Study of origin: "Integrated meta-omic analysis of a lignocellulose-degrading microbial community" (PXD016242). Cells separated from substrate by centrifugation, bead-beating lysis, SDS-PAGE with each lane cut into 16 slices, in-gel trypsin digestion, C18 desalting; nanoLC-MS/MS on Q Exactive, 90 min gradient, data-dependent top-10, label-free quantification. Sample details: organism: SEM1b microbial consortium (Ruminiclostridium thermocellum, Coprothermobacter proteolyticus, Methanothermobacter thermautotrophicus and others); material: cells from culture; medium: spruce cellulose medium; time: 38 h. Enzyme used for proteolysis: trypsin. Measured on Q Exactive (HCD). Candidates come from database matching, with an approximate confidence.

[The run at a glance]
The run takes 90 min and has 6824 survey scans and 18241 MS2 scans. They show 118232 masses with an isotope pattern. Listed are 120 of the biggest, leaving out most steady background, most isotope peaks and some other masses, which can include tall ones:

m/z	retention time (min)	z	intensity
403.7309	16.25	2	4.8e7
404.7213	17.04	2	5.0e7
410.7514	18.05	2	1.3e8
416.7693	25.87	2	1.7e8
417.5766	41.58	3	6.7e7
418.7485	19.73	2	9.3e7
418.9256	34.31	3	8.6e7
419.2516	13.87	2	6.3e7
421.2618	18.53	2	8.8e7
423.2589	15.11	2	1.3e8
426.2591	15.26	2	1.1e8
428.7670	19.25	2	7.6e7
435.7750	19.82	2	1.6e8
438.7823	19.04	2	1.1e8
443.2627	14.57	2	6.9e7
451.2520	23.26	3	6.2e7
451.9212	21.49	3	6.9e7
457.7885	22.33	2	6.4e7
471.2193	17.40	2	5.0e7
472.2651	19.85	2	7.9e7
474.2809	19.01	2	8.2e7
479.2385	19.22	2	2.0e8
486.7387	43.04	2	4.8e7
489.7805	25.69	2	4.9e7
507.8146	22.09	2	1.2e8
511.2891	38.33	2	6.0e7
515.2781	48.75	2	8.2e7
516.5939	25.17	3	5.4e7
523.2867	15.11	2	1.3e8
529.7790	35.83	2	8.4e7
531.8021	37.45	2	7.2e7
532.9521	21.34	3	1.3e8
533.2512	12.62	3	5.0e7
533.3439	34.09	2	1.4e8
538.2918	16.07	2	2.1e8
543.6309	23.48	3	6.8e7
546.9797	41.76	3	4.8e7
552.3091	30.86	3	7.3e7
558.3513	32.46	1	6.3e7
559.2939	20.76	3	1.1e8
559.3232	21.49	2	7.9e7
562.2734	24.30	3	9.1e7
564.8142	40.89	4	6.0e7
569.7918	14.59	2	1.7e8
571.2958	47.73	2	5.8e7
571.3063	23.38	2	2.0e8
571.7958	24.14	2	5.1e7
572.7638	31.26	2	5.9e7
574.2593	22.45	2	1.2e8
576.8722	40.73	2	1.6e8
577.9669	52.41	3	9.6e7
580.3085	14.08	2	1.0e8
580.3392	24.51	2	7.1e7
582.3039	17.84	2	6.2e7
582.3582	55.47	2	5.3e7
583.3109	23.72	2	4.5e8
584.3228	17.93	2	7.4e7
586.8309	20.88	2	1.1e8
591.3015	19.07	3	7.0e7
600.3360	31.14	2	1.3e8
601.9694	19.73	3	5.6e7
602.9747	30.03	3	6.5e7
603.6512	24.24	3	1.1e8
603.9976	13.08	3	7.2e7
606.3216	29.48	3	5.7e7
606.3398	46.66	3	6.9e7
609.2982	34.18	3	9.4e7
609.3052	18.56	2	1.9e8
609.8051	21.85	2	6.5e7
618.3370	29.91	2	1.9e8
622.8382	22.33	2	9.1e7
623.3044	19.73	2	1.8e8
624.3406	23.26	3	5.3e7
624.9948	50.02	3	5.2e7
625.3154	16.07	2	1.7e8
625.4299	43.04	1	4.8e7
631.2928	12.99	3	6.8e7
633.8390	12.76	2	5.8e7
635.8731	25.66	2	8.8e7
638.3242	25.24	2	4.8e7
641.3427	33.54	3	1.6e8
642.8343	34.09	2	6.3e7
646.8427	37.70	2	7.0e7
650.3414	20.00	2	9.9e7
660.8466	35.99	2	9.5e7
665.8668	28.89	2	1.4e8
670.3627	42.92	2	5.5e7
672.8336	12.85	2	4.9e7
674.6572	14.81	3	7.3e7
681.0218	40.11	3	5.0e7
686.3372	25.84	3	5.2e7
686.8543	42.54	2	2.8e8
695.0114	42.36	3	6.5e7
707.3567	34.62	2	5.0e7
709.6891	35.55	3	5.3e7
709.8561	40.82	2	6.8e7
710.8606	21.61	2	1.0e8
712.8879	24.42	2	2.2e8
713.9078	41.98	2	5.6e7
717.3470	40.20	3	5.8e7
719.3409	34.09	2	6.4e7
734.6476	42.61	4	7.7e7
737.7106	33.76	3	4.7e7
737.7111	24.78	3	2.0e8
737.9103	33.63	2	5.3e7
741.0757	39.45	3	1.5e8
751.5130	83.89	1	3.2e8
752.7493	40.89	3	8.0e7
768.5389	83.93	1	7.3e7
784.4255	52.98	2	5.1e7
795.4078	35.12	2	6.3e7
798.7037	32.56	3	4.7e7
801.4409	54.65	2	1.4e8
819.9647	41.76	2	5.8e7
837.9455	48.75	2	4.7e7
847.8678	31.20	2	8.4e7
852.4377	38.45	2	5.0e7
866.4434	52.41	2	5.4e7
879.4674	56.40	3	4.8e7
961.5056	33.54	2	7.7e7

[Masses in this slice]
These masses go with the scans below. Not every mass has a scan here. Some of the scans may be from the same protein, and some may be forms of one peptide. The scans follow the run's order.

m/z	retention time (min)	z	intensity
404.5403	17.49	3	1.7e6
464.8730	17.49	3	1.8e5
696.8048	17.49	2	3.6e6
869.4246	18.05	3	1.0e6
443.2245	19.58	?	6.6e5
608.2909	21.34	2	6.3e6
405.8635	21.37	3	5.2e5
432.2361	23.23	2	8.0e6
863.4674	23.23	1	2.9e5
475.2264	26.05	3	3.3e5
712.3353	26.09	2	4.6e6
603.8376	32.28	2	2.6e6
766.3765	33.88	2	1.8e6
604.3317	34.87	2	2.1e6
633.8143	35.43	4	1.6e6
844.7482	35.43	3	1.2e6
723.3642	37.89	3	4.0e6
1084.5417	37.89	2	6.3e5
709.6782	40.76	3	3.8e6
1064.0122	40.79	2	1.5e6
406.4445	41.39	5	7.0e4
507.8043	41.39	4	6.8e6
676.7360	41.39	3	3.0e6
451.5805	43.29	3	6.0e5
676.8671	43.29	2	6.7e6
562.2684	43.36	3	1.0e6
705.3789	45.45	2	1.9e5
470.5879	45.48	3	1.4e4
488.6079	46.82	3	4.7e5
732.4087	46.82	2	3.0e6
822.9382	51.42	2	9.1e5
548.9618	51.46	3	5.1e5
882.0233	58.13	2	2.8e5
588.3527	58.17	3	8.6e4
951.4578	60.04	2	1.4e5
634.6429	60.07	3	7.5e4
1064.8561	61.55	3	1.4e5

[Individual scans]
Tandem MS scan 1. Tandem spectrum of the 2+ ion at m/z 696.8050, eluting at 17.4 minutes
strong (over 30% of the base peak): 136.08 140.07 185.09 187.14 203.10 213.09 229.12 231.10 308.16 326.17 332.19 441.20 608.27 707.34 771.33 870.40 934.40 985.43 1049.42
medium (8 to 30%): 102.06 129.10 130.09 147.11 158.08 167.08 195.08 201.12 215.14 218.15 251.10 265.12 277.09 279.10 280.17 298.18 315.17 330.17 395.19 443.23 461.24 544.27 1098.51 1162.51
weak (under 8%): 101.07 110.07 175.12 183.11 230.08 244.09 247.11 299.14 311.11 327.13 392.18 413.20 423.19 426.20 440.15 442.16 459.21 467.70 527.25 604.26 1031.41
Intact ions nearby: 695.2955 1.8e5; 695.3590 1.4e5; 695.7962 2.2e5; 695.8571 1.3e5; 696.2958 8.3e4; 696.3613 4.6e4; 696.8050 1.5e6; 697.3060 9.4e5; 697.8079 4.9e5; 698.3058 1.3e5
Assignment: ETIDYYM[Oxidation]ENAK
Match confidence: 0.99
Source protein: LL-diaminopimelate aminotransferase (dapL, A3DK17, Acetivibrio thermocellus)
Fragment assignments: a1 102.06 | y1-H2O 129.10 | y1-NH3 130.09 | Imm-Y 136.08 | y1 147.11 | internal TI-CO 187.14 | y2-NH3 201.12 | a2 203.10 | b2-H2O 213.09 | internal TI 215.14 | y2 218.15 | internal ID 229.12 | b2 231.10 | internal EN 244.09 | internal DY-CO 251.10 | internal M[Oxidation]E 277.09 | internal DY 279.10 | internal YY-CO 299.14 | internal YM[Oxidation] 311.11 | y3-NH3 315.17 | b3-H2O 326.17 | internal YY 327.13 | internal TID 330.17 | y3 332.19 | internal IDY 392.18 | internal YM[Oxidation]E 440.15 | b4-H2O 441.20 | internal DYY 442.16 | y4-H2O 443.23 | b4 459.21 | y4 461.24 | y7++ 467.70 | y5-CH4SO 544.27 | b5-H2O 604.26 | y5 608.27 | y6-CH4SO 707.34 | y6 771.33 | y7-CH4SO 870.40 | y7 934.40 | y8-CH4SO 985.43 | y8-H2O 1031.41 | y8 1049.42 | y9-CH4SO 1098.51 | y9 1162.51

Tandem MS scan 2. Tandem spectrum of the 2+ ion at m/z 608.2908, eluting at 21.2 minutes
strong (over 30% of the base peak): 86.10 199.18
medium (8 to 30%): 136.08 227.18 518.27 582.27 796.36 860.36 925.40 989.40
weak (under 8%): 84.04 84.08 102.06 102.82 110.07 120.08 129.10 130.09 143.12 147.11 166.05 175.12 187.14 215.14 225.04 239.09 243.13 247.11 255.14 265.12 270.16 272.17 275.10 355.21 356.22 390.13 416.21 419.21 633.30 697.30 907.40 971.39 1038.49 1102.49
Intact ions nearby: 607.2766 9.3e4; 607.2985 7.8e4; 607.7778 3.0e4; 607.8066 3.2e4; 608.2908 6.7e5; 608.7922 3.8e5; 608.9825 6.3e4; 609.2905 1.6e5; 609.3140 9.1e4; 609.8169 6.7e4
Assignment: IIEYDYM[Oxidation]PR
Match confidence: 0.99
Source protein: LL-diaminopimelate aminotransferase (dapL, A3DK17, Acetivibrio thermocellus)
Fragment assignments: Imm-E-H2O 84.04 | Imm-L/I 86.10 | Imm-E 102.06 | Imm-Y 136.08 | y1 175.12 | a2 199.18 | internal IE-CO 215.14 | b2 227.18 | internal IE 243.13 | y2-NH3 255.14 | y2 272.17 | y3-CH4SO 355.21 | b3 356.22 | y3 419.21 | y4-CH4SO 518.27 | y4 582.27 | y5-CH4SO 633.30 | y5 697.30 | y6-CH4SO 796.36 | y6 860.36 | y7-CH4SO 925.40 | y7-H2O 971.39 | y7 989.40 | y8-CH4SO 1038.49 | y8 1102.49

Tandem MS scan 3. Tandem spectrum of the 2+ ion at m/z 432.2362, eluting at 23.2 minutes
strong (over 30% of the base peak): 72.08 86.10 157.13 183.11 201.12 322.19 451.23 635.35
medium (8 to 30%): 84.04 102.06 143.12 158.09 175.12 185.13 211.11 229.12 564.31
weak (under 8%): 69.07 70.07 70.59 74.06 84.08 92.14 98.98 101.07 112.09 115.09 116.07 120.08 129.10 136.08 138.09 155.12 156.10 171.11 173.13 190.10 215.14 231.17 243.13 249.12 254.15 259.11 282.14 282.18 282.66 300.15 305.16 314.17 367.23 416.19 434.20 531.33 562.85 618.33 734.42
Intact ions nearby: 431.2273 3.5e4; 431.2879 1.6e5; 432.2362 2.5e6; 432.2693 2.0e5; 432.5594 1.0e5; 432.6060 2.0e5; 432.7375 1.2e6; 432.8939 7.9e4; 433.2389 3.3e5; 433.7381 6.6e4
Assignment: EVAIEFR
Match confidence: 0.99
Source protein: LL-diaminopimelate aminotransferase (dapL, A3DK17, Acetivibrio thermocellus)
Fragment assignments: Imm-V 72.08 | Imm-E-H2O 84.04 | Imm-L/I 86.10 | a1 102.06 | Imm-R-NH3 112.09 | Imm-F 120.08 | internal VA-CO 143.12 | internal AI-CO 157.13 | y1-NH3 158.09 | internal VA 171.11 | y1 175.12 | internal AI 185.13 | a2 201.12 | b2-H2O 211.11 | internal IE-CO 215.14 | b2 229.12 | internal IE 243.13 | b3-H2O 282.14 | y4++ 282.66 | b3 300.15 | y2-NH3 305.16 | internal AIE 314.17 | y2 322.19 | y3-NH3 434.20 | y3 451.23 | y4 564.31 | y5-NH3 618.33 | y5 635.35 | y6 734.42

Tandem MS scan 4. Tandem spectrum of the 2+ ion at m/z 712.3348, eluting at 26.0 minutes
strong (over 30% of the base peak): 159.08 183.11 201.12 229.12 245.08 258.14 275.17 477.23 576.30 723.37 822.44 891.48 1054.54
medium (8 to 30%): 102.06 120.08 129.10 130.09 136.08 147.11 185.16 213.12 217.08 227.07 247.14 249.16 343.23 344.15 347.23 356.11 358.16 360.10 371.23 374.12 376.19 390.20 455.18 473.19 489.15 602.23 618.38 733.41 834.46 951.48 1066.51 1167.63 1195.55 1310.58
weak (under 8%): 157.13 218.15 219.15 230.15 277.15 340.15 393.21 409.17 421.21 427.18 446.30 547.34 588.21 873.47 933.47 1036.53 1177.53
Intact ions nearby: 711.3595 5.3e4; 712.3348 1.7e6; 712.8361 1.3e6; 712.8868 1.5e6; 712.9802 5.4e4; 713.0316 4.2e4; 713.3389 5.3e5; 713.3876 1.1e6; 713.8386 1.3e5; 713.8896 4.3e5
Assignment: LDEDEVFVSDGAK
Match confidence: 0.99
Source protein: LL-diaminopimelate aminotransferase (dapL, A3DK17, Acetivibrio thermocellus)
Fragment assignments: Imm-E 102.06 | Imm-F 120.08 | y1-H2O 129.10 | y1-NH3 130.09 | y1 147.11 | a2 201.12 | internal DE-CO 217.08 | y2 218.15 | internal VF-CO 219.15 | internal DE-H2O 227.07 | b2 229.12 | internal DE 245.08 | internal VF 247.14 | y3-NH3 258.14 | y3 275.17 | b3-H2O 340.15 | internal DEV 344.15 | internal EDE-H2O 356.11 | b3 358.16 | internal DED 360.10 | internal EDE 374.12 | internal EVF 376.19 | y4 390.20 | b4-H2O 455.18 | b4 473.19 | y5 477.23 | internal DEDE 489.15 | y6 576.30 | b5 602.23 | y7 723.37 | y8 822.44 | y9-H2O 933.47 | y9 951.48 | y10 1066.51 | y11-H2O 1177.53 | y11 1195.55 | y12 1310.58

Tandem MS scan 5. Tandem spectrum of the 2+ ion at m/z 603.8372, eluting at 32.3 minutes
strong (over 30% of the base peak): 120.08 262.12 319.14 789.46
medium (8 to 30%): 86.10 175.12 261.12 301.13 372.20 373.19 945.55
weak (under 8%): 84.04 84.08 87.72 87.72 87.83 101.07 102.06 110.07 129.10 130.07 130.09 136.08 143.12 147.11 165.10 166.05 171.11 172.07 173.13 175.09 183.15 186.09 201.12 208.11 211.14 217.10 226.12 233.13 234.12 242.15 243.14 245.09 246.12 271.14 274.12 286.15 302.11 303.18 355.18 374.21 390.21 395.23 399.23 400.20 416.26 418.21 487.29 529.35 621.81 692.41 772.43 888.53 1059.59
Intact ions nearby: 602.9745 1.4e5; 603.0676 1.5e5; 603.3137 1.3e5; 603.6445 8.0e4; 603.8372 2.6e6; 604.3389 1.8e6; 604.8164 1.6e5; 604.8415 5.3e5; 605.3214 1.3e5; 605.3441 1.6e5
Assignment: FNGVPYIIQR
Match confidence: 0.99
Source protein: LL-diaminopimelate aminotransferase (dapL, A3DK17, Acetivibrio thermocellus)
Fragment assignments: Imm-Q-NH3 84.04 | Imm-L/I 86.10 | Imm-Q 101.07 | Imm-F 120.08 | Imm-Y 136.08 | internal NG 172.07 | y1 175.12 | internal PY-CO 233.13 | a2 234.12 | internal IQ 242.15 | b2-NH3 245.09 | internal PY 261.12 | b2 262.12 | internal NGV 271.14 | y2-NH3 286.15 | b3-H2O 301.13 | b3-NH3 302.11 | y2 303.18 | b3 319.14 | internal PYI 374.21 | a4 390.21 | y6++ 395.23 | y3-NH3 399.23 | b4-H2O 400.20 | y3 416.26 | b4 418.21 | internal PYII 487.29 | y4 529.35 | y5 692.41 | y6-NH3 772.43 | y6 789.46 | y7 888.53 | y8 945.55 | y9 1059.59

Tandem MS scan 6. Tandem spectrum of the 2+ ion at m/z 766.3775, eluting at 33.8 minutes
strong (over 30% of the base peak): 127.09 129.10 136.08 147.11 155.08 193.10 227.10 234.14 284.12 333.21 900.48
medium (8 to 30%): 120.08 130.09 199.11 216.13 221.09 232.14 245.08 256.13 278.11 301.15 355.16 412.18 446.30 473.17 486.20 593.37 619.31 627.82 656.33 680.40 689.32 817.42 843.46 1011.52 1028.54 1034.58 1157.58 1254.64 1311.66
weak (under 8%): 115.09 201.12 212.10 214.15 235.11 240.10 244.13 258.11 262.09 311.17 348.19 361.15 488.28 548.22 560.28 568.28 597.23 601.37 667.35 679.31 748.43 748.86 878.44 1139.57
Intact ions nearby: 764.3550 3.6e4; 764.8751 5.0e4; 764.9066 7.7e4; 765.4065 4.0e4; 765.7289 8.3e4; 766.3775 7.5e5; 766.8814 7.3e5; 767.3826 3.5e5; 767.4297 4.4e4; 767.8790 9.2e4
Assignment: GYGPEQGYSFLVSK
Match confidence: 0.99
Source protein: LL-diaminopimelate aminotransferase (dapL, A3DK17, Acetivibrio thermocellus)
Fragment assignments: Imm-F 120.08 | internal GP-CO 127.09 | y1-H2O 129.10 | y1-NH3 130.09 | Imm-Y 136.08 | y1 147.11 | internal GP 155.08 | a2 193.10 | internal PE-CO 199.11 | y2-H2O 216.13 | b2 221.09 | internal PE 227.10 | y2 234.14 | internal SF 235.11 | internal EQ-H2O 240.10 | internal EQ 258.11 | b3 278.11 | internal GPE 284.12 | y3 333.21 | internal SFL 348.19 | internal PEQ 355.16 | internal GPEQ 412.18 | y4 446.30 | b5-H2O 486.20 | y5 593.37 | y11-NH3++ 619.31 | y11++ 627.82 | y12++ 656.33 | y6 680.40 | y7 843.46 | y8 900.48 | y9-NH3 1011.52 | y9 1028.54 | y10-H2O 1139.57 | y10 1157.58 | y11 1254.64 | y12 1311.66

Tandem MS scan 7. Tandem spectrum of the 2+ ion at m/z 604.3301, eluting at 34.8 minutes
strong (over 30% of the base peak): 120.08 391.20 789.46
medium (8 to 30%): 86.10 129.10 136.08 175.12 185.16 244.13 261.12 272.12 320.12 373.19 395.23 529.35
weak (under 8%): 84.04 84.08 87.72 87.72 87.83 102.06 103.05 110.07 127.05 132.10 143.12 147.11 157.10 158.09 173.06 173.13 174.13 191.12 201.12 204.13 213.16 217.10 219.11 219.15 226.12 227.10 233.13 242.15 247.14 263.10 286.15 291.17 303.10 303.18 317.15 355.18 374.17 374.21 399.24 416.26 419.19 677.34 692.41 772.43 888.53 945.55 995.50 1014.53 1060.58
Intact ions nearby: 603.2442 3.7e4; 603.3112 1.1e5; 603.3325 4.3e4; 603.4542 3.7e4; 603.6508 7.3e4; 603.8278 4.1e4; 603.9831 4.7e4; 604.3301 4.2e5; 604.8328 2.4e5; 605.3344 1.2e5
Relative to scan 5, the neutral mass is about 0.99 Da heavier. Shared peaks include scan 5's y2, y3, y4, y5, y6, y6++, y7 and y8. Moved by the same mass: scan 5's b2 to 263.10, b3 to 320.12, b4 to 419.19, y9 to 1060.58.
Assignment: FN[Deamidated]GVPYIIQR
Match confidence: 0.99
Source protein: LL-diaminopimelate aminotransferase (dapL, A3DK17, Acetivibrio thermocellus)
Fragment assignments: Imm-Q-NH3 84.04 | Imm-L/I 86.10 | Imm-F 120.08 | internal GV-CO 129.10 | Imm-Y 136.08 | internal GV 157.10 | y1-NH3 158.09 | internal N[Deamidated]G 173.06 | y1 175.12 | internal PY-CO 233.13 | internal IQ 242.15 | internal PY 261.12 | b2 263.10 | internal N[Deamidated]GV 272.12 | y2-NH3 286.15 | b3-NH3 303.10 | y2 303.18 | b3 320.12 | internal PYI 374.21 | a4 391.20 | y6++ 395.23 | y3-NH3 399.24 | y3 416.26 | b4 419.19 | y4 529.35 | y5 692.41 | y6-NH3 772.43 | y6 789.46 | y7 888.53 | y8 945.55 | y9 1060.58

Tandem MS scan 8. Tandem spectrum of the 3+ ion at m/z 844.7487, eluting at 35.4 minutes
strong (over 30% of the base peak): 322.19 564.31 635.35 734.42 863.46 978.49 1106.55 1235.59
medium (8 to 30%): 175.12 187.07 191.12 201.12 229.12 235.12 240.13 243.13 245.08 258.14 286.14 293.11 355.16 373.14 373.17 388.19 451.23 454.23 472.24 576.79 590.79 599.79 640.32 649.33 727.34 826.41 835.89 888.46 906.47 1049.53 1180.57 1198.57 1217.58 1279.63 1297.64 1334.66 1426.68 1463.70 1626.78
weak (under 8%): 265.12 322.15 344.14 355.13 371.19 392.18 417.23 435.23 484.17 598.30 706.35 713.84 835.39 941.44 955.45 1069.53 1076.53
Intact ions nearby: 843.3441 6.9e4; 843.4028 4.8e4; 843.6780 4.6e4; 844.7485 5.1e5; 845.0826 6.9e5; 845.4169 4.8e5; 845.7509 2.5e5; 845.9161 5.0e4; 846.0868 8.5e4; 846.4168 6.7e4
Compared with scan 3, this peptide measures about 1668.77 Da heavier. Shared peaks include that scan's y1, y2, y3, y4, y5 and y6.
Assignment: EKDVPHSIYEVEGADEVAIEFR
Match confidence: 0.99
Source protein: LL-diaminopimelate aminotransferase (dapL, A3DK17, Acetivibrio thermocellus)
Fragment assignments: y1 175.12 | internal EG 187.07 | internal SI 201.12 | internal EV 229.12 | internal PH 235.12 | b2-H2O 240.13 | internal IE 243.13 | internal DE 245.08 | b2 258.14 | internal YE-CO 265.12 | internal VEG 286.14 | internal YE 293.11 | internal PHS 322.15 | y2 322.19 | internal DEV 344.14 | b3-H2O 355.16 | internal EGAD 373.14 | b3 373.17 | b7-H2O++ 388.19 | internal YEV 392.18 | internal PHSI 435.23 | y3 451.23 | b4-H2O 454.23 | b4 472.24 | y4 564.31 | b10-H2O++ 590.79 | internal PHSIY 598.30 | b10++ 599.79 | y5 635.35 | b11-H2O++ 640.32 | b11++ 649.33 | b6 706.35 | b12++ 713.84 | internal PHSIYE 727.34 | y6 734.42 | b15++ 835.39 | b15++ isotope 835.89 | y7 863.46 | b8-H2O 888.46 | b8 906.47 | y8 978.49 | y9 1049.53 | b9 1069.53 | y10 1106.55 | b10-H2O 1180.57 | b10 1198.57 | y11-H2O 1217.58 | y11 1235.59 | b11-H2O 1279.63 | b11 1297.64 | y12 1334.66 | b12 1426.68 | y13 1463.70 | y14 1626.78

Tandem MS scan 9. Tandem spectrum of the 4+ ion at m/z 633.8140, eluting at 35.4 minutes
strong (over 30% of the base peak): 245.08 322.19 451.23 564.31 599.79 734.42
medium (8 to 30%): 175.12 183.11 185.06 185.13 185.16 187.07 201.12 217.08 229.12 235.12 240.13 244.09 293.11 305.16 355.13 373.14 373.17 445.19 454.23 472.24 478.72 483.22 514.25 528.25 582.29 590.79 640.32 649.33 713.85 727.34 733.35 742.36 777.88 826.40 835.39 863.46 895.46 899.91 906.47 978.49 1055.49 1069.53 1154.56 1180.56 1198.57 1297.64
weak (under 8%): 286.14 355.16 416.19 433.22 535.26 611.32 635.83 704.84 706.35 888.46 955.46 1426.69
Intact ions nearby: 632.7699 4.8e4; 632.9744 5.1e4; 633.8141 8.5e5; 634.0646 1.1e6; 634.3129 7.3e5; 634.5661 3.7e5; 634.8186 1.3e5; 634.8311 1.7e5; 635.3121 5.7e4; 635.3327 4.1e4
The same neutral mass as scan 8, in a different charge state and at about the same time. The peaks in common include that scan's b15++, y1, y2, y3, y4, y6, y7 and y8.
Assignment: EKDVPHSIYEVEGADEVAIEFR
Match confidence: 0.99
Source protein: LL-diaminopimelate aminotransferase (dapL, A3DK17, Acetivibrio thermocellus)
Fragment assignments: y1 175.12 | internal SI-H2O 183.11 | internal AI 185.13 | internal EG 187.07 | internal SI 201.12 | internal DE-CO 217.08 | internal EV 229.12 | internal PH 235.12 | b2-H2O 240.13 | internal GAD 244.09 | internal DE 245.08 | internal VEG 286.14 | internal YE 293.11 | y2-NH3 305.16 | y2 322.19 | b3-H2O 355.16 | internal EGAD 373.14 | b3 373.17 | b11+++ 433.22 | y3 451.23 | b4-H2O 454.23 | b4 472.24 | y4 564.31 | b10-H2O++ 590.79 | b10++ 599.79 | b11-H2O++ 640.32 | b11++ 649.33 | b12-H2O++ 704.84 | b6 706.35 | b12++ 713.85 | internal PHSIYE 727.34 | b13-H2O++ 733.35 | y6 734.42 | b13++ 742.36 | b14++ 777.88 | b15++ 835.39 | y7 863.46 | b8-H2O 888.46 | b16++ 899.91 | b8 906.47 | y8 978.49 | b9 1069.53 | b10-H2O 1180.56 | b10 1198.57 | b11 1297.64 | b12 1426.69

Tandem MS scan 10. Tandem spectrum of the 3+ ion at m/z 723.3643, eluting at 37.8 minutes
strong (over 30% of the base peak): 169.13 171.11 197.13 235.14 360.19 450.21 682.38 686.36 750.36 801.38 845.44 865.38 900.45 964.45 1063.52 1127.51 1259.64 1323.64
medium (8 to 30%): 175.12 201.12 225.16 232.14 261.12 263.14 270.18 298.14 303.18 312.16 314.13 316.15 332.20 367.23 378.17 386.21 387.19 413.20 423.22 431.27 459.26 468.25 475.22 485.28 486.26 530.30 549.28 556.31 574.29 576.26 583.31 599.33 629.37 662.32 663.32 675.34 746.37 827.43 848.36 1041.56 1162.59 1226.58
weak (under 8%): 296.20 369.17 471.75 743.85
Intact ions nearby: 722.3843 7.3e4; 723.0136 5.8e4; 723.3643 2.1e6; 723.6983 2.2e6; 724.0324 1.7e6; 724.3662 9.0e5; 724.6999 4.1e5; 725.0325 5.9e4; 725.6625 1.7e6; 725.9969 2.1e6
Assignment: VAVTDPVYPVYVDSNVM[Oxidation]AGR
Match confidence: 0.99
Source protein: LL-diaminopimelate aminotransferase (dapL, A3DK17, Acetivibrio thermocellus)
Fragment assignments: internal PV-CO 169.13 | b2 171.11 | y1 175.12 | internal PV 197.13 | internal VT 201.12 | y2 232.14 | internal VY-CO 235.14 | internal YP 261.12 | internal VY 263.14 | b3 270.18 | internal VTD-H2O 298.14 | y3 303.18 | internal DPV 312.16 | internal TDP 314.13 | internal VTD 316.15 | internal PVY 360.19 | internal YVD 378.17 | y4-CH4SO 386.21 | internal AVTD 387.19 | internal VTDP 413.20 | y4 450.21 | internal VYPV 459.26 | b5-H2O 468.25 | internal DPVY 475.22 | y5-CH4SO 485.28 | b5 486.26 | y5 549.28 | internal PVYPV 556.31 | internal PVYVD 574.29 | b6 583.31 | y6-CH4SO 599.33 | y12++ 662.32 | y6 663.32 | b7 682.38 | y7-CH4SO 686.36 | y13++ 743.85 | y7 750.36 | y8-CH4SO 801.38 | b8-H2O 827.43 | b8 845.44 | y8-NH3 848.36 | y8 865.38 | y9-CH4SO 900.45 | y9 964.45 | b10 1041.56 | y10-CH4SO 1063.52 | y10 1127.51 | y11-CH4SO 1162.59 | y11 1226.58 | y12-CH4SO 1259.64 | y12 1323.64

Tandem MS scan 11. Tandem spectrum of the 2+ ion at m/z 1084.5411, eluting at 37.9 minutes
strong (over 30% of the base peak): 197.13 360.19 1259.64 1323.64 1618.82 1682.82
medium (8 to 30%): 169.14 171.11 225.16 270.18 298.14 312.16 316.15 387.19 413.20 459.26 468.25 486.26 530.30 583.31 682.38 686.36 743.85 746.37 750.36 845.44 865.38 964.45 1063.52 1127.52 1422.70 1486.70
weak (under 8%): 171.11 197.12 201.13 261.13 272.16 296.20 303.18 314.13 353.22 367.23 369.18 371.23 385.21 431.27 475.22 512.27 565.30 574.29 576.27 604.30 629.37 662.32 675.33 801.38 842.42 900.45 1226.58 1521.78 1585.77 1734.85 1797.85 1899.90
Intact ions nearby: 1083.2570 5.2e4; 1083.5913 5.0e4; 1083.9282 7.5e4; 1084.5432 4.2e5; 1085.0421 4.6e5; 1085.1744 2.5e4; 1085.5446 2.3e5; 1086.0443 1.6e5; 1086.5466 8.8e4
The same neutral mass as scan 10, in a different charge state and at about the same time. The peaks in common include scan 10's y7, y8, y9, y10, y11, y12, y12++ and y13++.
Assignment: VAVTDPVYPVYVDSNVM[Oxidation]AGR
Match confidence: 0.99
Source protein: LL-diaminopimelate aminotransferase (dapL, A3DK17, Acetivibrio thermocellus)
Fragment assignments: b2 171.11 | b3 270.18 | y3 303.18 | internal TDP 314.13 | b4-H2O 353.22 | internal PVY 360.19 | b4 371.23 | internal AVTD 387.19 | internal VTDP 413.20 | internal VYPV 459.26 | b5-H2O 468.25 | internal DPVY 475.22 | b5 486.26 | b6-H2O 565.30 | internal PVYVD 574.29 | b6 583.31 | y12++ 662.32 | b7 682.38 | y7-CH4SO 686.36 | y13++ 743.85 | y7 750.36 | y8-CH4SO 801.38 | b8 845.44 | y8 865.38 | y9-CH4SO 900.45 | y9 964.45 | y10-CH4SO 1063.52 | y10 1127.52 | y11 1226.58 | y12-CH4SO 1259.64 | y12 1323.64 | y13-CH4SO 1422.70 | y13 1486.70 | y14 1585.77 | y15-CH4SO 1618.82 | y15 1682.82 | y16 1797.85

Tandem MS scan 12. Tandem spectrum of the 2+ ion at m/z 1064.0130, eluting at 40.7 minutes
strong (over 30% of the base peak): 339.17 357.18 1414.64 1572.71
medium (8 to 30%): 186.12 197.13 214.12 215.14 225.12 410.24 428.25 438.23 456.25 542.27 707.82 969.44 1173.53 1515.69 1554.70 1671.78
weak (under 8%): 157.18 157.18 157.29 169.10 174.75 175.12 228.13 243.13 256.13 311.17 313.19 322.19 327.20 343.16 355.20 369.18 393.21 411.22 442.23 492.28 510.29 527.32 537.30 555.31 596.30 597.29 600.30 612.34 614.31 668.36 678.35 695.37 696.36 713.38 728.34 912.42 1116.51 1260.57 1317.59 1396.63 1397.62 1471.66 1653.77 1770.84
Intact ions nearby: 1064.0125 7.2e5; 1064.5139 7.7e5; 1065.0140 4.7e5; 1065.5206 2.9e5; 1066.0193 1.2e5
Assignment: EINVVGTPGSGFGPSGEGYFR
Match confidence: 0.99
Source protein: LL-diaminopimelate aminotransferase (dapL, A3DK17, Acetivibrio thermocellus)
Fragment assignments: y1 175.12 | internal NV-CO 186.12 | internal NV 214.12 | a2 215.14 | b2-H2O 225.12 | internal IN 228.13 | b2 243.13 | internal GTP 256.13 | internal NVV 313.19 | y2 322.19 | internal INV 327.20 | b3-H2O 339.17 | internal TPGS 343.16 | internal VGTP 355.20 | b3 357.18 | a4 428.25 | b4-H2O 438.23 | b4 456.25 | a5 527.32 | b5-H2O 537.30 | y4 542.27 | b5 555.31 | b6 612.34 | b7-H2O 695.37 | b7-NH3 696.36 | y14++ 707.82 | b7 713.38 | y6 728.34 | y8 912.42 | y9 969.44 | y10 1116.51 | y11 1173.53 | y12 1260.57 | y13 1317.59 | y14-H2O 1396.63 | y14-NH3 1397.62 | y14 1414.64 | y15 1515.69 | y16-H2O 1554.70 | y16 1572.71 | y17-H2O 1653.77 | y17 1671.78 | y18 1770.84

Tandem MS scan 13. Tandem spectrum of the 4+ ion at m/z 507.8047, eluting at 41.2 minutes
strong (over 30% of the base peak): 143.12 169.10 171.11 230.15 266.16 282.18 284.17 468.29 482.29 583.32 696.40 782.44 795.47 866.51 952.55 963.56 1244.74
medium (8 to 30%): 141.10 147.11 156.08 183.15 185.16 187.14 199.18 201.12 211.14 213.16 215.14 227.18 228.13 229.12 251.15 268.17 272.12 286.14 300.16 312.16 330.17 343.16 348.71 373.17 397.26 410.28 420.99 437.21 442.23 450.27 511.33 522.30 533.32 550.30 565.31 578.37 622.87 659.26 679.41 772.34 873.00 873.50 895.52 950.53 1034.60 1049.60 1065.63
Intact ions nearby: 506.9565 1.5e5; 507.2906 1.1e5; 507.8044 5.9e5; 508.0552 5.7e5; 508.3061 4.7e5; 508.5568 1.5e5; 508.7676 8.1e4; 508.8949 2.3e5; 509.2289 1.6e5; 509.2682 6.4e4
Assignment: LGIGDVTKPLAPAVIDALHK
Match confidence: 0.99
Source protein: LL-diaminopimelate aminotransferase (dapL, A3DK17, Acetivibrio thermocellus)
Fragment assignments: internal AP-CO 141.10 | a2 143.12 | y1 147.11 | internal AP 169.10 | b2 171.11 | internal PL-CO 183.15 | internal VI-CO 185.16 | internal VT 201.12 | internal PL 211.14 | internal VI 213.16 | internal GIG 228.13 | internal ID 229.12 | internal TK 230.15 | internal LH 251.15 | y2-H2O 266.16 | internal PAV 268.17 | internal GDV 272.12 | internal PLA 282.18 | y2 284.17 | internal IGD 286.14 | internal IDA 300.16 | internal GIGD 343.16 | y6++ 348.71 | internal GDVT 373.17 | y3 397.26 | internal KPLA 410.28 | internal DALH 437.21 | internal PLAPA 450.27 | y4 468.29 | y9++ 482.29 | b11++ 533.32 | y5-H2O 565.31 | y5 583.32 | y12++ 622.87 | y6 696.40 | y7 795.47 | y8 866.51 | y9 963.56 | y10 1034.60 | b11 1065.63 | y12 1244.74

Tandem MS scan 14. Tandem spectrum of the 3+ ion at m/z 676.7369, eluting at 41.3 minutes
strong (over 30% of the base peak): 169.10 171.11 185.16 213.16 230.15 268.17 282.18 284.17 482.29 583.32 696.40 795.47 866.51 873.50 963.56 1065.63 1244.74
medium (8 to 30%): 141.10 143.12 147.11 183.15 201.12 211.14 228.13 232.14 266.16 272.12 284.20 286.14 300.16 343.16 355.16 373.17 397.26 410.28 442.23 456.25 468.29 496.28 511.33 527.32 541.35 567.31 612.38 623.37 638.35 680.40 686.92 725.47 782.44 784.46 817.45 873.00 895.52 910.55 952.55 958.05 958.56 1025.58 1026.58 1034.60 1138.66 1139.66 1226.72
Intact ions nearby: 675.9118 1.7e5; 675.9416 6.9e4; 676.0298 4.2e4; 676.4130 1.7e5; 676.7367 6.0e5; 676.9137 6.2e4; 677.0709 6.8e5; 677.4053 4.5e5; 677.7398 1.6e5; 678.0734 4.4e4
The same neutral mass as scan 13, in a different charge state and at about the same time. Recurring here: scan 13's y5, y6, y7, y8, y9, y9++, y10 and y12.
Assignment: LGIGDVTKPLAPAVIDALHK
Match confidence: 0.99
Source protein: LL-diaminopimelate aminotransferase (dapL, A3DK17, Acetivibrio thermocellus)
Fragment assignments: internal AP-CO 141.10 | a2 143.12 | y1 147.11 | internal AP 169.10 | b2 171.11 | internal PL-CO 183.15 | internal VI-CO 185.16 | internal VT 201.12 | internal PL 211.14 | internal VI 213.16 | internal GIG 228.13 | internal TK 230.15 | y2-H2O 266.16 | internal PAV 268.17 | internal GDV 272.12 | internal PLA 282.18 | y2 284.17 | b3 284.20 | internal IGD 286.14 | internal IDA 300.16 | internal GIGD 343.16 | internal GDVT 373.17 | y3 397.26 | internal KPLA 410.28 | b5 456.25 | y4 468.29 | y9++ 482.29 | internal PAVID 496.28 | internal PAVIDA 567.31 | y5 583.32 | b7-H2O 638.35 | y13++ 686.92 | y6 696.40 | b8 784.46 | y7 795.47 | y8 866.51 | y19++ 958.05 | y19++ isotope 958.56 | y9 963.56 | y10 1034.60 | b11 1065.63 | y12-H2O 1226.72 | y12 1244.74

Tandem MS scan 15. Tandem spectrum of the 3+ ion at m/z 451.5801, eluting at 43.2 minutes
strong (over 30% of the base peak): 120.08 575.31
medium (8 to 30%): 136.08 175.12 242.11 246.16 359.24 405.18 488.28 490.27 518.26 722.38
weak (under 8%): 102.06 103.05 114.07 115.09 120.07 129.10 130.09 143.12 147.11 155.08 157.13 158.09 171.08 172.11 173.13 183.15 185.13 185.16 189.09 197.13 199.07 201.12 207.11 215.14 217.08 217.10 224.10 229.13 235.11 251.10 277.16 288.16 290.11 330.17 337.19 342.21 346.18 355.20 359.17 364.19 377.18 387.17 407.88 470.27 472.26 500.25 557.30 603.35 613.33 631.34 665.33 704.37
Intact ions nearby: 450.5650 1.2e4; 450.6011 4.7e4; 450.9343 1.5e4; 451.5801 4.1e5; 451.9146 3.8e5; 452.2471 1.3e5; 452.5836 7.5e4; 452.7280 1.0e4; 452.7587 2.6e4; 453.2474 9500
Assignment: LPGSYLFSEIAR
Match confidence: 0.99
Source protein: LL-diaminopimelate aminotransferase (dapL, A3DK17, Acetivibrio thermocellus)
Fragment assignments: Imm-E 102.06 | Imm-F 120.08 | Imm-Y 136.08 | internal PG 155.08 | internal IA-CO 157.13 | y1-NH3 158.09 | y1 175.12 | a2 183.15 | internal IA 185.13 | internal SE-CO 189.09 | internal SE-H2O 199.07 | internal FS-CO 207.11 | internal SE 217.08 | internal FS-H2O 217.10 | internal PGS-H2O 224.10 | y2-NH3 229.13 | internal FS 235.11 | internal PGS 242.11 | y2 246.16 | internal SY 251.10 | internal YL 277.16 | y5++ 288.16 | internal SEI 330.17 | b4-H2O 337.19 | y3-NH3 342.21 | internal SYL-H2O 346.18 | b4 355.20 | y3 359.24 | internal SYL 364.19 | internal PGSY 405.18 | y4-H2O 470.27 | y4 488.28 | a5 490.27 | b5-H2O 500.25 | b5 518.26 | y5-H2O 557.30 | y5 575.31 | a6 603.35 | b6-H2O 613.33 | b6 631.34 | internal PGSYLF 665.33 | y6-H2O 704.37 | y6 722.38

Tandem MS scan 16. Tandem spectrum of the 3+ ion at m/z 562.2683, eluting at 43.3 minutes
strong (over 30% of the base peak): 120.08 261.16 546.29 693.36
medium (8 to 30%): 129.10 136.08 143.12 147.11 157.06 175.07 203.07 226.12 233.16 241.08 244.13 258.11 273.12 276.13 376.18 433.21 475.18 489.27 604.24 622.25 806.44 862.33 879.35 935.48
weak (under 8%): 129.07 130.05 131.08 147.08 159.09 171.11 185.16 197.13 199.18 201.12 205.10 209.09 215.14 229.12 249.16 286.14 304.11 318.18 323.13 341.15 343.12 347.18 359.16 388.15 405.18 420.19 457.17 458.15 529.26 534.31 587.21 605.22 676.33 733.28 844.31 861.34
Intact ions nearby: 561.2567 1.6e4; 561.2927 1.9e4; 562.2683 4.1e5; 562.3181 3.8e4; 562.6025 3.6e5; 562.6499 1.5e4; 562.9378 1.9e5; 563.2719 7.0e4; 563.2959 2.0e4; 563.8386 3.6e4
Assignment: SDTGNFQEIFGLDNK
Match confidence: 0.99
Source protein: LL-diaminopimelate aminotransferase (dapL, A3DK17, Acetivibrio thermocellus)
Fragment assignments: Imm-F 120.08 | y1-H2O 129.10 | y2++ 131.08 | internal GL-CO 143.12 | y1 147.11 | internal GL 171.11 | a2 175.07 | internal LD-CO 201.12 | b2 203.07 | internal FG 205.10 | internal LD 229.12 | y2-NH3 244.13 | internal QE 258.11 | y2 261.16 | internal TGN 273.12 | internal FQ 276.13 | internal GLD 286.14 | b3 304.11 | internal IFG 318.18 | b4-H2O 343.12 | y6++ 347.18 | y3-NH3 359.16 | y3 376.18 | internal FQE 405.18 | internal TGNF 420.19 | internal FGLD 433.21 | b5-H2O 457.17 | b5-NH3 458.15 | b5 475.18 | y4 489.27 | y5-NH3 529.26 | y5 546.29 | b6-H2O 604.24 | b6-NH3 605.22 | b6 622.25 | y6-NH3 676.33 | y6 693.36 | b7-NH3 733.28 | y7 806.44 | b8-H2O 861.34 | b8-NH3 862.33 | b8 879.35 | y8 935.48

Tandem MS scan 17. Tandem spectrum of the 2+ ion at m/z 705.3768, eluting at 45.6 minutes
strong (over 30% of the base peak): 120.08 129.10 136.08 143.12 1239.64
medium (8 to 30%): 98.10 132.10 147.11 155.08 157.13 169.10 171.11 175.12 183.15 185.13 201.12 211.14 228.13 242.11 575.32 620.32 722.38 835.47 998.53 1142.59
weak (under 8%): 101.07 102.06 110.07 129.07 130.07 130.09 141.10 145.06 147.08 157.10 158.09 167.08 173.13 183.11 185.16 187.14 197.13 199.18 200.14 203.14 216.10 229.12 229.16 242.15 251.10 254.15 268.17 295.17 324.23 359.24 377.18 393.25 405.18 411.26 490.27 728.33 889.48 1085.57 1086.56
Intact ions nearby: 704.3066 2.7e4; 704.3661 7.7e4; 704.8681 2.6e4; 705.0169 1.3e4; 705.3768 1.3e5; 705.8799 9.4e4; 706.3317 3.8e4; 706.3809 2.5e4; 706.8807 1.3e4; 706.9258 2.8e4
Relative to scan 15, this peptide measures about 57.02 Da heavier. Recurring here: scan 15's y1, y3, y5 and y6.
Assignment: [Carbamidomethyl]-LPGSYLFSEIAR
Match confidence: 0.85
Source protein: LL-diaminopimelate aminotransferase (dapL, A3DK17, Acetivibrio thermocellus)
Fragment assignments: Imm-E 102.06 | Imm-F 120.08 | Imm-Y 136.08 | a1 143.12 | internal GS 145.06 | internal PG 155.08 | internal IA-CO 157.13 | y1-NH3 158.09 | b1 171.11 | y1 175.12 | internal IA 185.13 | internal PGS 242.11 | internal SY 251.10 | b2 268.17 | y3 359.24 | internal PGSY 405.18 | y5 575.32 | y11++ 620.32 | y6 722.38 | y7 835.47 | y8 998.53 | y9 1085.57 | y10 1142.59 | y11 1239.64

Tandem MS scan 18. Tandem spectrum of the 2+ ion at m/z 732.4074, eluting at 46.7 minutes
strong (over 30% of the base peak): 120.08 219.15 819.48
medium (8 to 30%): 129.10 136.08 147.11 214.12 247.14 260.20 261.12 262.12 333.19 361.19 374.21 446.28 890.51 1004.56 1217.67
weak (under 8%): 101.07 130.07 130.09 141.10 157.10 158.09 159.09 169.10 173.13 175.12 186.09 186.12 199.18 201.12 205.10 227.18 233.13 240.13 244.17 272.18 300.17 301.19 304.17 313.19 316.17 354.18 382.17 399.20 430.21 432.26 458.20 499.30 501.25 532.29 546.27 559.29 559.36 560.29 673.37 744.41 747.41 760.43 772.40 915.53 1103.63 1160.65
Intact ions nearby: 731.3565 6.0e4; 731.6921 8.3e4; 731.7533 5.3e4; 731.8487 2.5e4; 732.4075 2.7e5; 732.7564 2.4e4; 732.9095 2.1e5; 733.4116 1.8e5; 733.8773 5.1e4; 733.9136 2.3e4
Assignment: VFGGVNAPYIWLK
Match confidence: 0.99
Source protein: LL-diaminopimelate aminotransferase (dapL, A3DK17, Acetivibrio thermocellus)
Fragment assignments: Imm-F 120.08 | y1-H2O 129.10 | y1-NH3 130.09 | Imm-Y 136.08 | internal AP-CO 141.10 | y1 147.11 | internal GV 157.10 | internal NA-CO 158.09 | Imm-W 159.09 | internal AP 169.10 | internal NA 186.09 | internal VN-CO 186.12 | internal FG 205.10 | internal VN 214.12 | a2 219.15 | internal PY-CO 233.13 | b2 247.14 | y2 260.20 | internal PY 261.12 | internal FGG 262.12 | internal IW-CO 272.18 | internal IW 300.17 | b3 304.17 | a4 333.19 | b4 361.19 | internal PYI 374.21 | y3 446.28 | y4 559.36 | internal PYIW 560.29 | internal PYIWL 673.37 | y6 819.48 | y7 890.51 | y8 1004.56 | y9 1103.63 | y10 1160.65 | y11 1217.67

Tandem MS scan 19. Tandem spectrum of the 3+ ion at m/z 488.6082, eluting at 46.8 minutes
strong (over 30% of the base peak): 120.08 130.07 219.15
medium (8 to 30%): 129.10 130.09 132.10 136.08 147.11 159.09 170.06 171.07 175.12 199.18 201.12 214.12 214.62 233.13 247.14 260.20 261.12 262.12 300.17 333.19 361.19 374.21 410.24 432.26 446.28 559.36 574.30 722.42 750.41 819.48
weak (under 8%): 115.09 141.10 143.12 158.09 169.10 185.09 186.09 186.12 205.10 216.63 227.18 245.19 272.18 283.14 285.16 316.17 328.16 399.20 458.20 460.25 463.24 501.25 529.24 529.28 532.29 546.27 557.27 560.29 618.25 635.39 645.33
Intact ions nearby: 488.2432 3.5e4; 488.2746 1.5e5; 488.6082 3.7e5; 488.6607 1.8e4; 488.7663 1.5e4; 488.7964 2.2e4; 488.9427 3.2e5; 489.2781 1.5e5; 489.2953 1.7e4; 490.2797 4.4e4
Same neutral mass as scan 18, in a different charge state and at about the same time. Recurring here: that scan's b2, b4, y1, y2, y3, y4 and y6.
Assignment: VFGGVNAPYIWLK
Match confidence: 0.99
Source protein: LL-diaminopimelate aminotransferase (dapL, A3DK17, Acetivibrio thermocellus)
Fragment assignments: Imm-F 120.08 | y1-H2O 129.10 | y1-NH3 130.09 | Imm-Y 136.08 | y1 147.11 | Imm-W 159.09 | internal GGV 214.12 | a2 219.15 | b2 247.14 | y2 260.20 | internal FGG 262.12 | internal NAP 283.14 | internal VNA 285.16 | internal GGVN 328.16 | a4 333.19 | b4 361.19 | internal PYI 374.21 | y6++ 410.24 | a5 432.26 | y3 446.28 | b5 460.25 | internal YIW 463.24 | b6-NH3 557.27 | y4 559.36 | internal PYIW 560.29 | b6 574.30 | b7 645.33 | y5 722.42 | y6 819.48

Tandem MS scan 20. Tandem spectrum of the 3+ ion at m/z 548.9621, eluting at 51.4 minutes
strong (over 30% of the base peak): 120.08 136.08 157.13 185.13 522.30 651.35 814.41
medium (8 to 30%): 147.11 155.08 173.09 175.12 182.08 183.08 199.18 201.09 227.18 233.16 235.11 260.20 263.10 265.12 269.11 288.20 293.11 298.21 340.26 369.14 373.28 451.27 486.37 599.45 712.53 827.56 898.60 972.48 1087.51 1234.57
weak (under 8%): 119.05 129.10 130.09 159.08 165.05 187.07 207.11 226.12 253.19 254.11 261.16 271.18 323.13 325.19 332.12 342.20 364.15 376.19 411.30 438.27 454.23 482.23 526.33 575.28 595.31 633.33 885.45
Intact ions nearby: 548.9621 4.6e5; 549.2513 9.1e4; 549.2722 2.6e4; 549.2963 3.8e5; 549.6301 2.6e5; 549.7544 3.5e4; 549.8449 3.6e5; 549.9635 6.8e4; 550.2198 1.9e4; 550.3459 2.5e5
Assignment: AIILFDSAYEAYIR
Match confidence: 0.99
Source protein: LL-diaminopimelate aminotransferase (dapL, A3DK17, Acetivibrio thermocellus)
Fragment assignments: Imm-F 120.08 | Imm-Y 136.08 | a2 157.13 | internal SA 159.08 | internal EA-CO 173.09 | y1 175.12 | internal EA-H2O 183.08 | b2 185.13 | internal II-CO 199.18 | internal EA 201.09 | internal AY-CO 207.11 | internal II 227.18 | internal LF-CO 233.16 | internal AY 235.11 | internal LF 261.16 | internal FD 263.10 | internal YE-CO 265.12 | y2-NH3 271.18 | y2 288.20 | internal YE 293.11 | b3 298.21 | internal IIL 340.26 | internal AYE 364.15 | internal LFD 376.19 | b4 411.30 | y3 451.27 | y4 522.30 | y5-H2O 633.33 | y5 651.35 | y6 814.41 | y7 885.45 | y8 972.48 | y9 1087.51 | y10 1234.57

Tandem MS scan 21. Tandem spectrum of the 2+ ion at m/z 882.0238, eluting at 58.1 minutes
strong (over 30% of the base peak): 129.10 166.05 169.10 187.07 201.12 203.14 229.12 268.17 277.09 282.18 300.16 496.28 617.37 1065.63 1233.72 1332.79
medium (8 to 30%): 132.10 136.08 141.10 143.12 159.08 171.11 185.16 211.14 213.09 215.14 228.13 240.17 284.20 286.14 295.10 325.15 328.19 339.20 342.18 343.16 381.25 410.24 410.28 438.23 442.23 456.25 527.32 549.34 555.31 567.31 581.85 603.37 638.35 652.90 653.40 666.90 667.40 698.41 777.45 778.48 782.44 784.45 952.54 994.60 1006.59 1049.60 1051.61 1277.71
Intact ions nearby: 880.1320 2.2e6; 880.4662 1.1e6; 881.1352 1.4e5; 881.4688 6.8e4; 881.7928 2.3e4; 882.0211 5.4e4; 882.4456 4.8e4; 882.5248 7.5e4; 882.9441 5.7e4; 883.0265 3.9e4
Against scan 14, the neutral mass is about 265.16 Da lighter. The peaks in common include scan 14's b2, b3, b5, b8 and b11. Shifted by that mass: scan 14's y3 to 132.10 (y1 here), y4 to 203.14 (y2 here), y9 to 698.41 (y7 here).
Assignment: LGIGDVTKPLAPAVIDAL
Match confidence: 0.99
Source protein: LL-diaminopimelate aminotransferase (dapL, A3DK17, Acetivibrio thermocellus)
Fragment assignments: y1 132.10 | a2 143.12 | b2 171.11 | y2 203.14 | internal GIG 228.13 | internal PAV 268.17 | internal PLA 282.18 | b3 284.20 | internal IGD 286.14 | y3-H2O 300.16 | internal VID 328.19 | internal APAV 339.20 | internal GIGD 343.16 | internal PAVI 381.25 | internal KPLA 410.28 | b5-H2O 438.23 | b5 456.25 | internal PAVID 496.28 | a6 527.32 | internal PLAPAV 549.34 | b6 555.31 | internal PAVIDA 567.31 | b12++ 581.85 | b13++ 617.37 | b7-H2O 638.35 | b14++ 666.90 | b14++ isotope 667.40 | y7 698.41 | b8 784.45 | b10 994.60 | b11 1065.63 | b13 1233.72 | b14 1332.79

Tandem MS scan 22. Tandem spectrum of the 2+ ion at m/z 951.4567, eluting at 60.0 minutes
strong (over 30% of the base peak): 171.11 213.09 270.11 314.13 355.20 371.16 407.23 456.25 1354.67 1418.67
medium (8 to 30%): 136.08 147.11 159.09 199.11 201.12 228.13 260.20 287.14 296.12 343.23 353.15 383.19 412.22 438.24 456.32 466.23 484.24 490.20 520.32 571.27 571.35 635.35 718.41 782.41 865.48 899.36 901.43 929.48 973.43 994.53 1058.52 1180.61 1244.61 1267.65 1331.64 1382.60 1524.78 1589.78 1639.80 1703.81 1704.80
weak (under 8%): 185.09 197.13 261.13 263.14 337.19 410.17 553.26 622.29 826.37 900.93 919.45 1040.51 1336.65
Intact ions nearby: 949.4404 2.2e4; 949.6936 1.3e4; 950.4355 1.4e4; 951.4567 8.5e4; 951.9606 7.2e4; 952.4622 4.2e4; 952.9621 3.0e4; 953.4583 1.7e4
Assignment: TPDGISSWEFFDIM[Oxidation]LK
Match confidence: 0.99
Source protein: LL-diaminopimelate aminotransferase (dapL, A3DK17, Acetivibrio thermocellus)
Fragment assignments: y1 147.11 | Imm-W 159.09 | a2 171.11 | internal PD-CO 185.09 | b2 199.11 | internal IS 201.12 | internal PD 213.09 | y2 260.20 | internal IM[Oxidation] 261.13 | internal PDG 270.11 | b3-H2O 296.12 | b3 314.13 | y3-CH4SO 343.23 | b4-H2O 353.15 | b4 371.16 | internal PDGI 383.19 | y3 407.23 | internal FFD 410.17 | a5 456.25 | y4-CH4SO 456.32 | b5-H2O 466.23 | b5 484.24 | internal SSWE 490.20 | y4 520.32 | b6-H2O 553.26 | b6 571.27 | y5-CH4SO 571.35 | y5 635.35 | y6-CH4SO 718.41 | y6 782.41 | b8-H2O 826.37 | y7-CH4SO 865.48 | y15++ 900.93 | precursor-CH4SO++ 919.45 | y7 929.48 | b9 973.43 | y8-CH4SO 994.53 | y8-H2O 1040.51 | y8 1058.52 | y9-CH4SO 1180.61 | y9 1244.61 | y10-CH4SO 1267.65 | y10 1331.64 | y11-CH4SO 1354.67 | b12 1382.60 | y11 1418.67 | y13-CH4SO 1524.78 | y14-CH4SO 1639.80 | y14 1703.81 | y14 isotope 1704.80

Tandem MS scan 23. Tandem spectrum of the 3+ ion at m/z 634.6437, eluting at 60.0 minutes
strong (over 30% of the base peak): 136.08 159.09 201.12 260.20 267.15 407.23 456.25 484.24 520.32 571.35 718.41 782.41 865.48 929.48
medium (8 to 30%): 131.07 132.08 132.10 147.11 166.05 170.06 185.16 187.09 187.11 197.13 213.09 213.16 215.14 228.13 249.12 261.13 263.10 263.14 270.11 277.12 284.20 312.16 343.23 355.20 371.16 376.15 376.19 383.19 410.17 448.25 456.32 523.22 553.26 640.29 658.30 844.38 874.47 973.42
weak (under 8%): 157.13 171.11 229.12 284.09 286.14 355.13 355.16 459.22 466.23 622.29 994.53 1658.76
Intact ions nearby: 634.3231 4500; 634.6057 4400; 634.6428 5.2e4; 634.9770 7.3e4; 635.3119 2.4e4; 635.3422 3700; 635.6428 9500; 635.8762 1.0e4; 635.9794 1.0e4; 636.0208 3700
Same neutral mass as scan 22, at another charge and at about the same time. Shared peaks include that scan's b5, b9, y1, y2, y3, y4, y6 and y7.
Assignment: TPDGISSWEFFDIM[Oxidation]LK
Match confidence: 0.90
Source protein: LL-diaminopimelate aminotransferase (dapL, A3DK17, Acetivibrio thermocellus)
Fragment assignments: y1 147.11 | Imm-W 159.09 | a2 171.11 | internal IS 201.12 | internal PD 213.09 | internal DI 229.12 | internal EF-CO 249.12 | y2 260.20 | internal IM[Oxidation] 261.13 | internal FD 263.10 | internal PDG 270.11 | internal EF 277.12 | a3 286.14 | y3-CH4SO 343.23 | b4 371.16 | internal DIM[Oxidation] 376.15 | internal FDI 376.19 | y6-NH3++ 383.19 | y3 407.23 | internal FFD 410.17 | a5 456.25 | y4-CH4SO 456.32 | b5-H2O 466.23 | b5 484.24 | y4 520.32 | internal FDIM[Oxidation] 523.22 | b6-H2O 553.26 | y5-CH4SO 571.35 | b7-H2O 640.29 | b7 658.30 | y6-CH4SO 718.41 | y6 782.41 | y7-CH4SO 865.48 | y7 929.48 | b9 973.42 | y8-CH4SO 994.53

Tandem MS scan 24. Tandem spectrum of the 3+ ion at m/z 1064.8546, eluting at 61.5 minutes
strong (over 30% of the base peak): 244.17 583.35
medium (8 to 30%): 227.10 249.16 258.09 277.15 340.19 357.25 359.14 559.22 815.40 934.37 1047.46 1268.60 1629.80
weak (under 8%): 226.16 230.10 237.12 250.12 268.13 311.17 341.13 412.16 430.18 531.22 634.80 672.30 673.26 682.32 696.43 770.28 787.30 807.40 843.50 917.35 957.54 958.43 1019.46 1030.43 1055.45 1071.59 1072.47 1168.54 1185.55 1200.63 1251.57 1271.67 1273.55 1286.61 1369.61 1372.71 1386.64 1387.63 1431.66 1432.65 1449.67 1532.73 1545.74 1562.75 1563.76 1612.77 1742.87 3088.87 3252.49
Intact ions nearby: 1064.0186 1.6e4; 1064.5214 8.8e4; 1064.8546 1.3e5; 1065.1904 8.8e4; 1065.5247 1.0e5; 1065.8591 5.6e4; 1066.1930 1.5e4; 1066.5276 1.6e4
Assignment: YLANGYFENITYLPC[Carbamidomethyl]TAENNFIPELPK with an M+1 precursor
Match confidence: 0.99
Source protein: LL-diaminopimelate aminotransferase (dapL, A3DK17, Acetivibrio thermocellus)
Fragment assignments: y2-H2O 226.16 | internal PE 227.10 | internal PC[Carbamidomethyl]-CO 230.10 | y2 244.17 | a2 249.16 | internal PC[Carbamidomethyl] 258.09 | b2 277.15 | internal IPE 340.19 | internal PC[Carbamidomethyl]T-H2O 341.13 | y3 357.25 | internal PC[Carbamidomethyl]T 359.14 | internal PC[Carbamidomethyl]TA 430.18 | internal PC[Carbamidomethyl]TAE 559.22 | y5 583.35 | internal PC[Carbamidomethyl]TAEN 673.26 | b6 682.32 | y6 696.43 | y14++ 815.40 | y7 843.50 | y8 957.54 | b8 958.43 | b9-NH3 1055.45 | y9 1071.59 | b9 1072.47 | b10-NH3 1168.54 | b10 1185.55 | y10 1200.63 | b11-H2O 1268.60 | y11 1271.67 | b11 1286.61 | y12 1372.71 | b12-H2O 1431.66 | b12-NH3 1432.65 | b12 1449.67 | y13 1532.73 | b13-NH3 1545.74 | b13 1562.75 | b13 isotope 1563.76 | y14-NH3 1612.77 | y14 1629.80 | y15 1742.87

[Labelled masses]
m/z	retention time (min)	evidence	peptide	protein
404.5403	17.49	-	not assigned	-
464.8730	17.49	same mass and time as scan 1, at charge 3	ETIDYYM[Oxidation]ENAK	dapL
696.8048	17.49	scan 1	ETIDYYM[Oxidation]ENAK	dapL
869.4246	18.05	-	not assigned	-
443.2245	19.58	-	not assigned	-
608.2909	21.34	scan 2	IIEYDYM[Oxidation]PR	dapL
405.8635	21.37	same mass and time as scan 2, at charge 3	IIEYDYM[Oxidation]PR	dapL
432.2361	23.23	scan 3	EVAIEFR	dapL
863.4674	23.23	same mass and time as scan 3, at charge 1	EVAIEFR	dapL
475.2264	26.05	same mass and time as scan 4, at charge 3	LDEDEVFVSDGAK	dapL
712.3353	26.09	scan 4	LDEDEVFVSDGAK	dapL
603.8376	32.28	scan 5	FNGVPYIIQR	dapL
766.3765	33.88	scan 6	GYGPEQGYSFLVSK	dapL
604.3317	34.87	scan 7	FN[Deamidated]GVPYIIQR	dapL
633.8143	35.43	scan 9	EKDVPHSIYEVEGADEVAIEFR	dapL
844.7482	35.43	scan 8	EKDVPHSIYEVEGADEVAIEFR	dapL
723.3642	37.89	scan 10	VAVTDPVYPVYVDSNVM[Oxidation]AGR	dapL
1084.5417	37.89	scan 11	VAVTDPVYPVYVDSNVM[Oxidation]AGR	dapL
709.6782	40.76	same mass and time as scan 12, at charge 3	EINVVGTPGSGFGPSGEGYFR	dapL
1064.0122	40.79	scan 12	EINVVGTPGSGFGPSGEGYFR	dapL
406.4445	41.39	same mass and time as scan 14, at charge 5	LGIGDVTKPLAPAVIDALHK	dapL
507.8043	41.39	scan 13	LGIGDVTKPLAPAVIDALHK	dapL
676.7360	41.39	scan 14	LGIGDVTKPLAPAVIDALHK	dapL
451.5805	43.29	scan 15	LPGSYLFSEIAR	dapL
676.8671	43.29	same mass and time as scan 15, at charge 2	LPGSYLFSEIAR	dapL
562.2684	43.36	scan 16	SDTGNFQEIFGLDNK	dapL
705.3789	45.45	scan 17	[Carbamidomethyl]-LPGSYLFSEIAR	dapL
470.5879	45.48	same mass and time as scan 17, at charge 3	[Carbamidomethyl]-LPGSYLFSEIAR	dapL
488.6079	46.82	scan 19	VFGGVNAPYIWLK	dapL
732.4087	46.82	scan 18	VFGGVNAPYIWLK	dapL
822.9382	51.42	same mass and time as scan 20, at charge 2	AIILFDSAYEAYIR	dapL
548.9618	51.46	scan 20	AIILFDSAYEAYIR	dapL
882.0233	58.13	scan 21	LGIGDVTKPLAPAVIDAL	dapL
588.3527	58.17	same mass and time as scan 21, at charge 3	LGIGDVTKPLAPAVIDAL	dapL
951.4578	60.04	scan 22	TPDGISSWEFFDIM[Oxidation]LK	dapL
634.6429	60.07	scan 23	TPDGISSWEFFDIM[Oxidation]LK	dapL
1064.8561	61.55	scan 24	YLANGYFENITYLPC[Carbamidomethyl]TAENNFIPELPK with an M+1 precursor	dapL

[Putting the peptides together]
- Scans 1, 2, 3, 4, 5, 6, 7, 8, 9, 10, 11, 12, 13, 14, 15, 16, 17, 18, 19, 20, 21, 22, 23 and 24: 17 peptides of LL-diaminopimelate aminotransferase (dapL, A3DK17, Acetivibrio thermocellus). These scans cover residues 11-22, 39-58, 71-93, 97-144, 148-174, 210-245, 291-300, 316-326 and 339-388 of its 410 residues.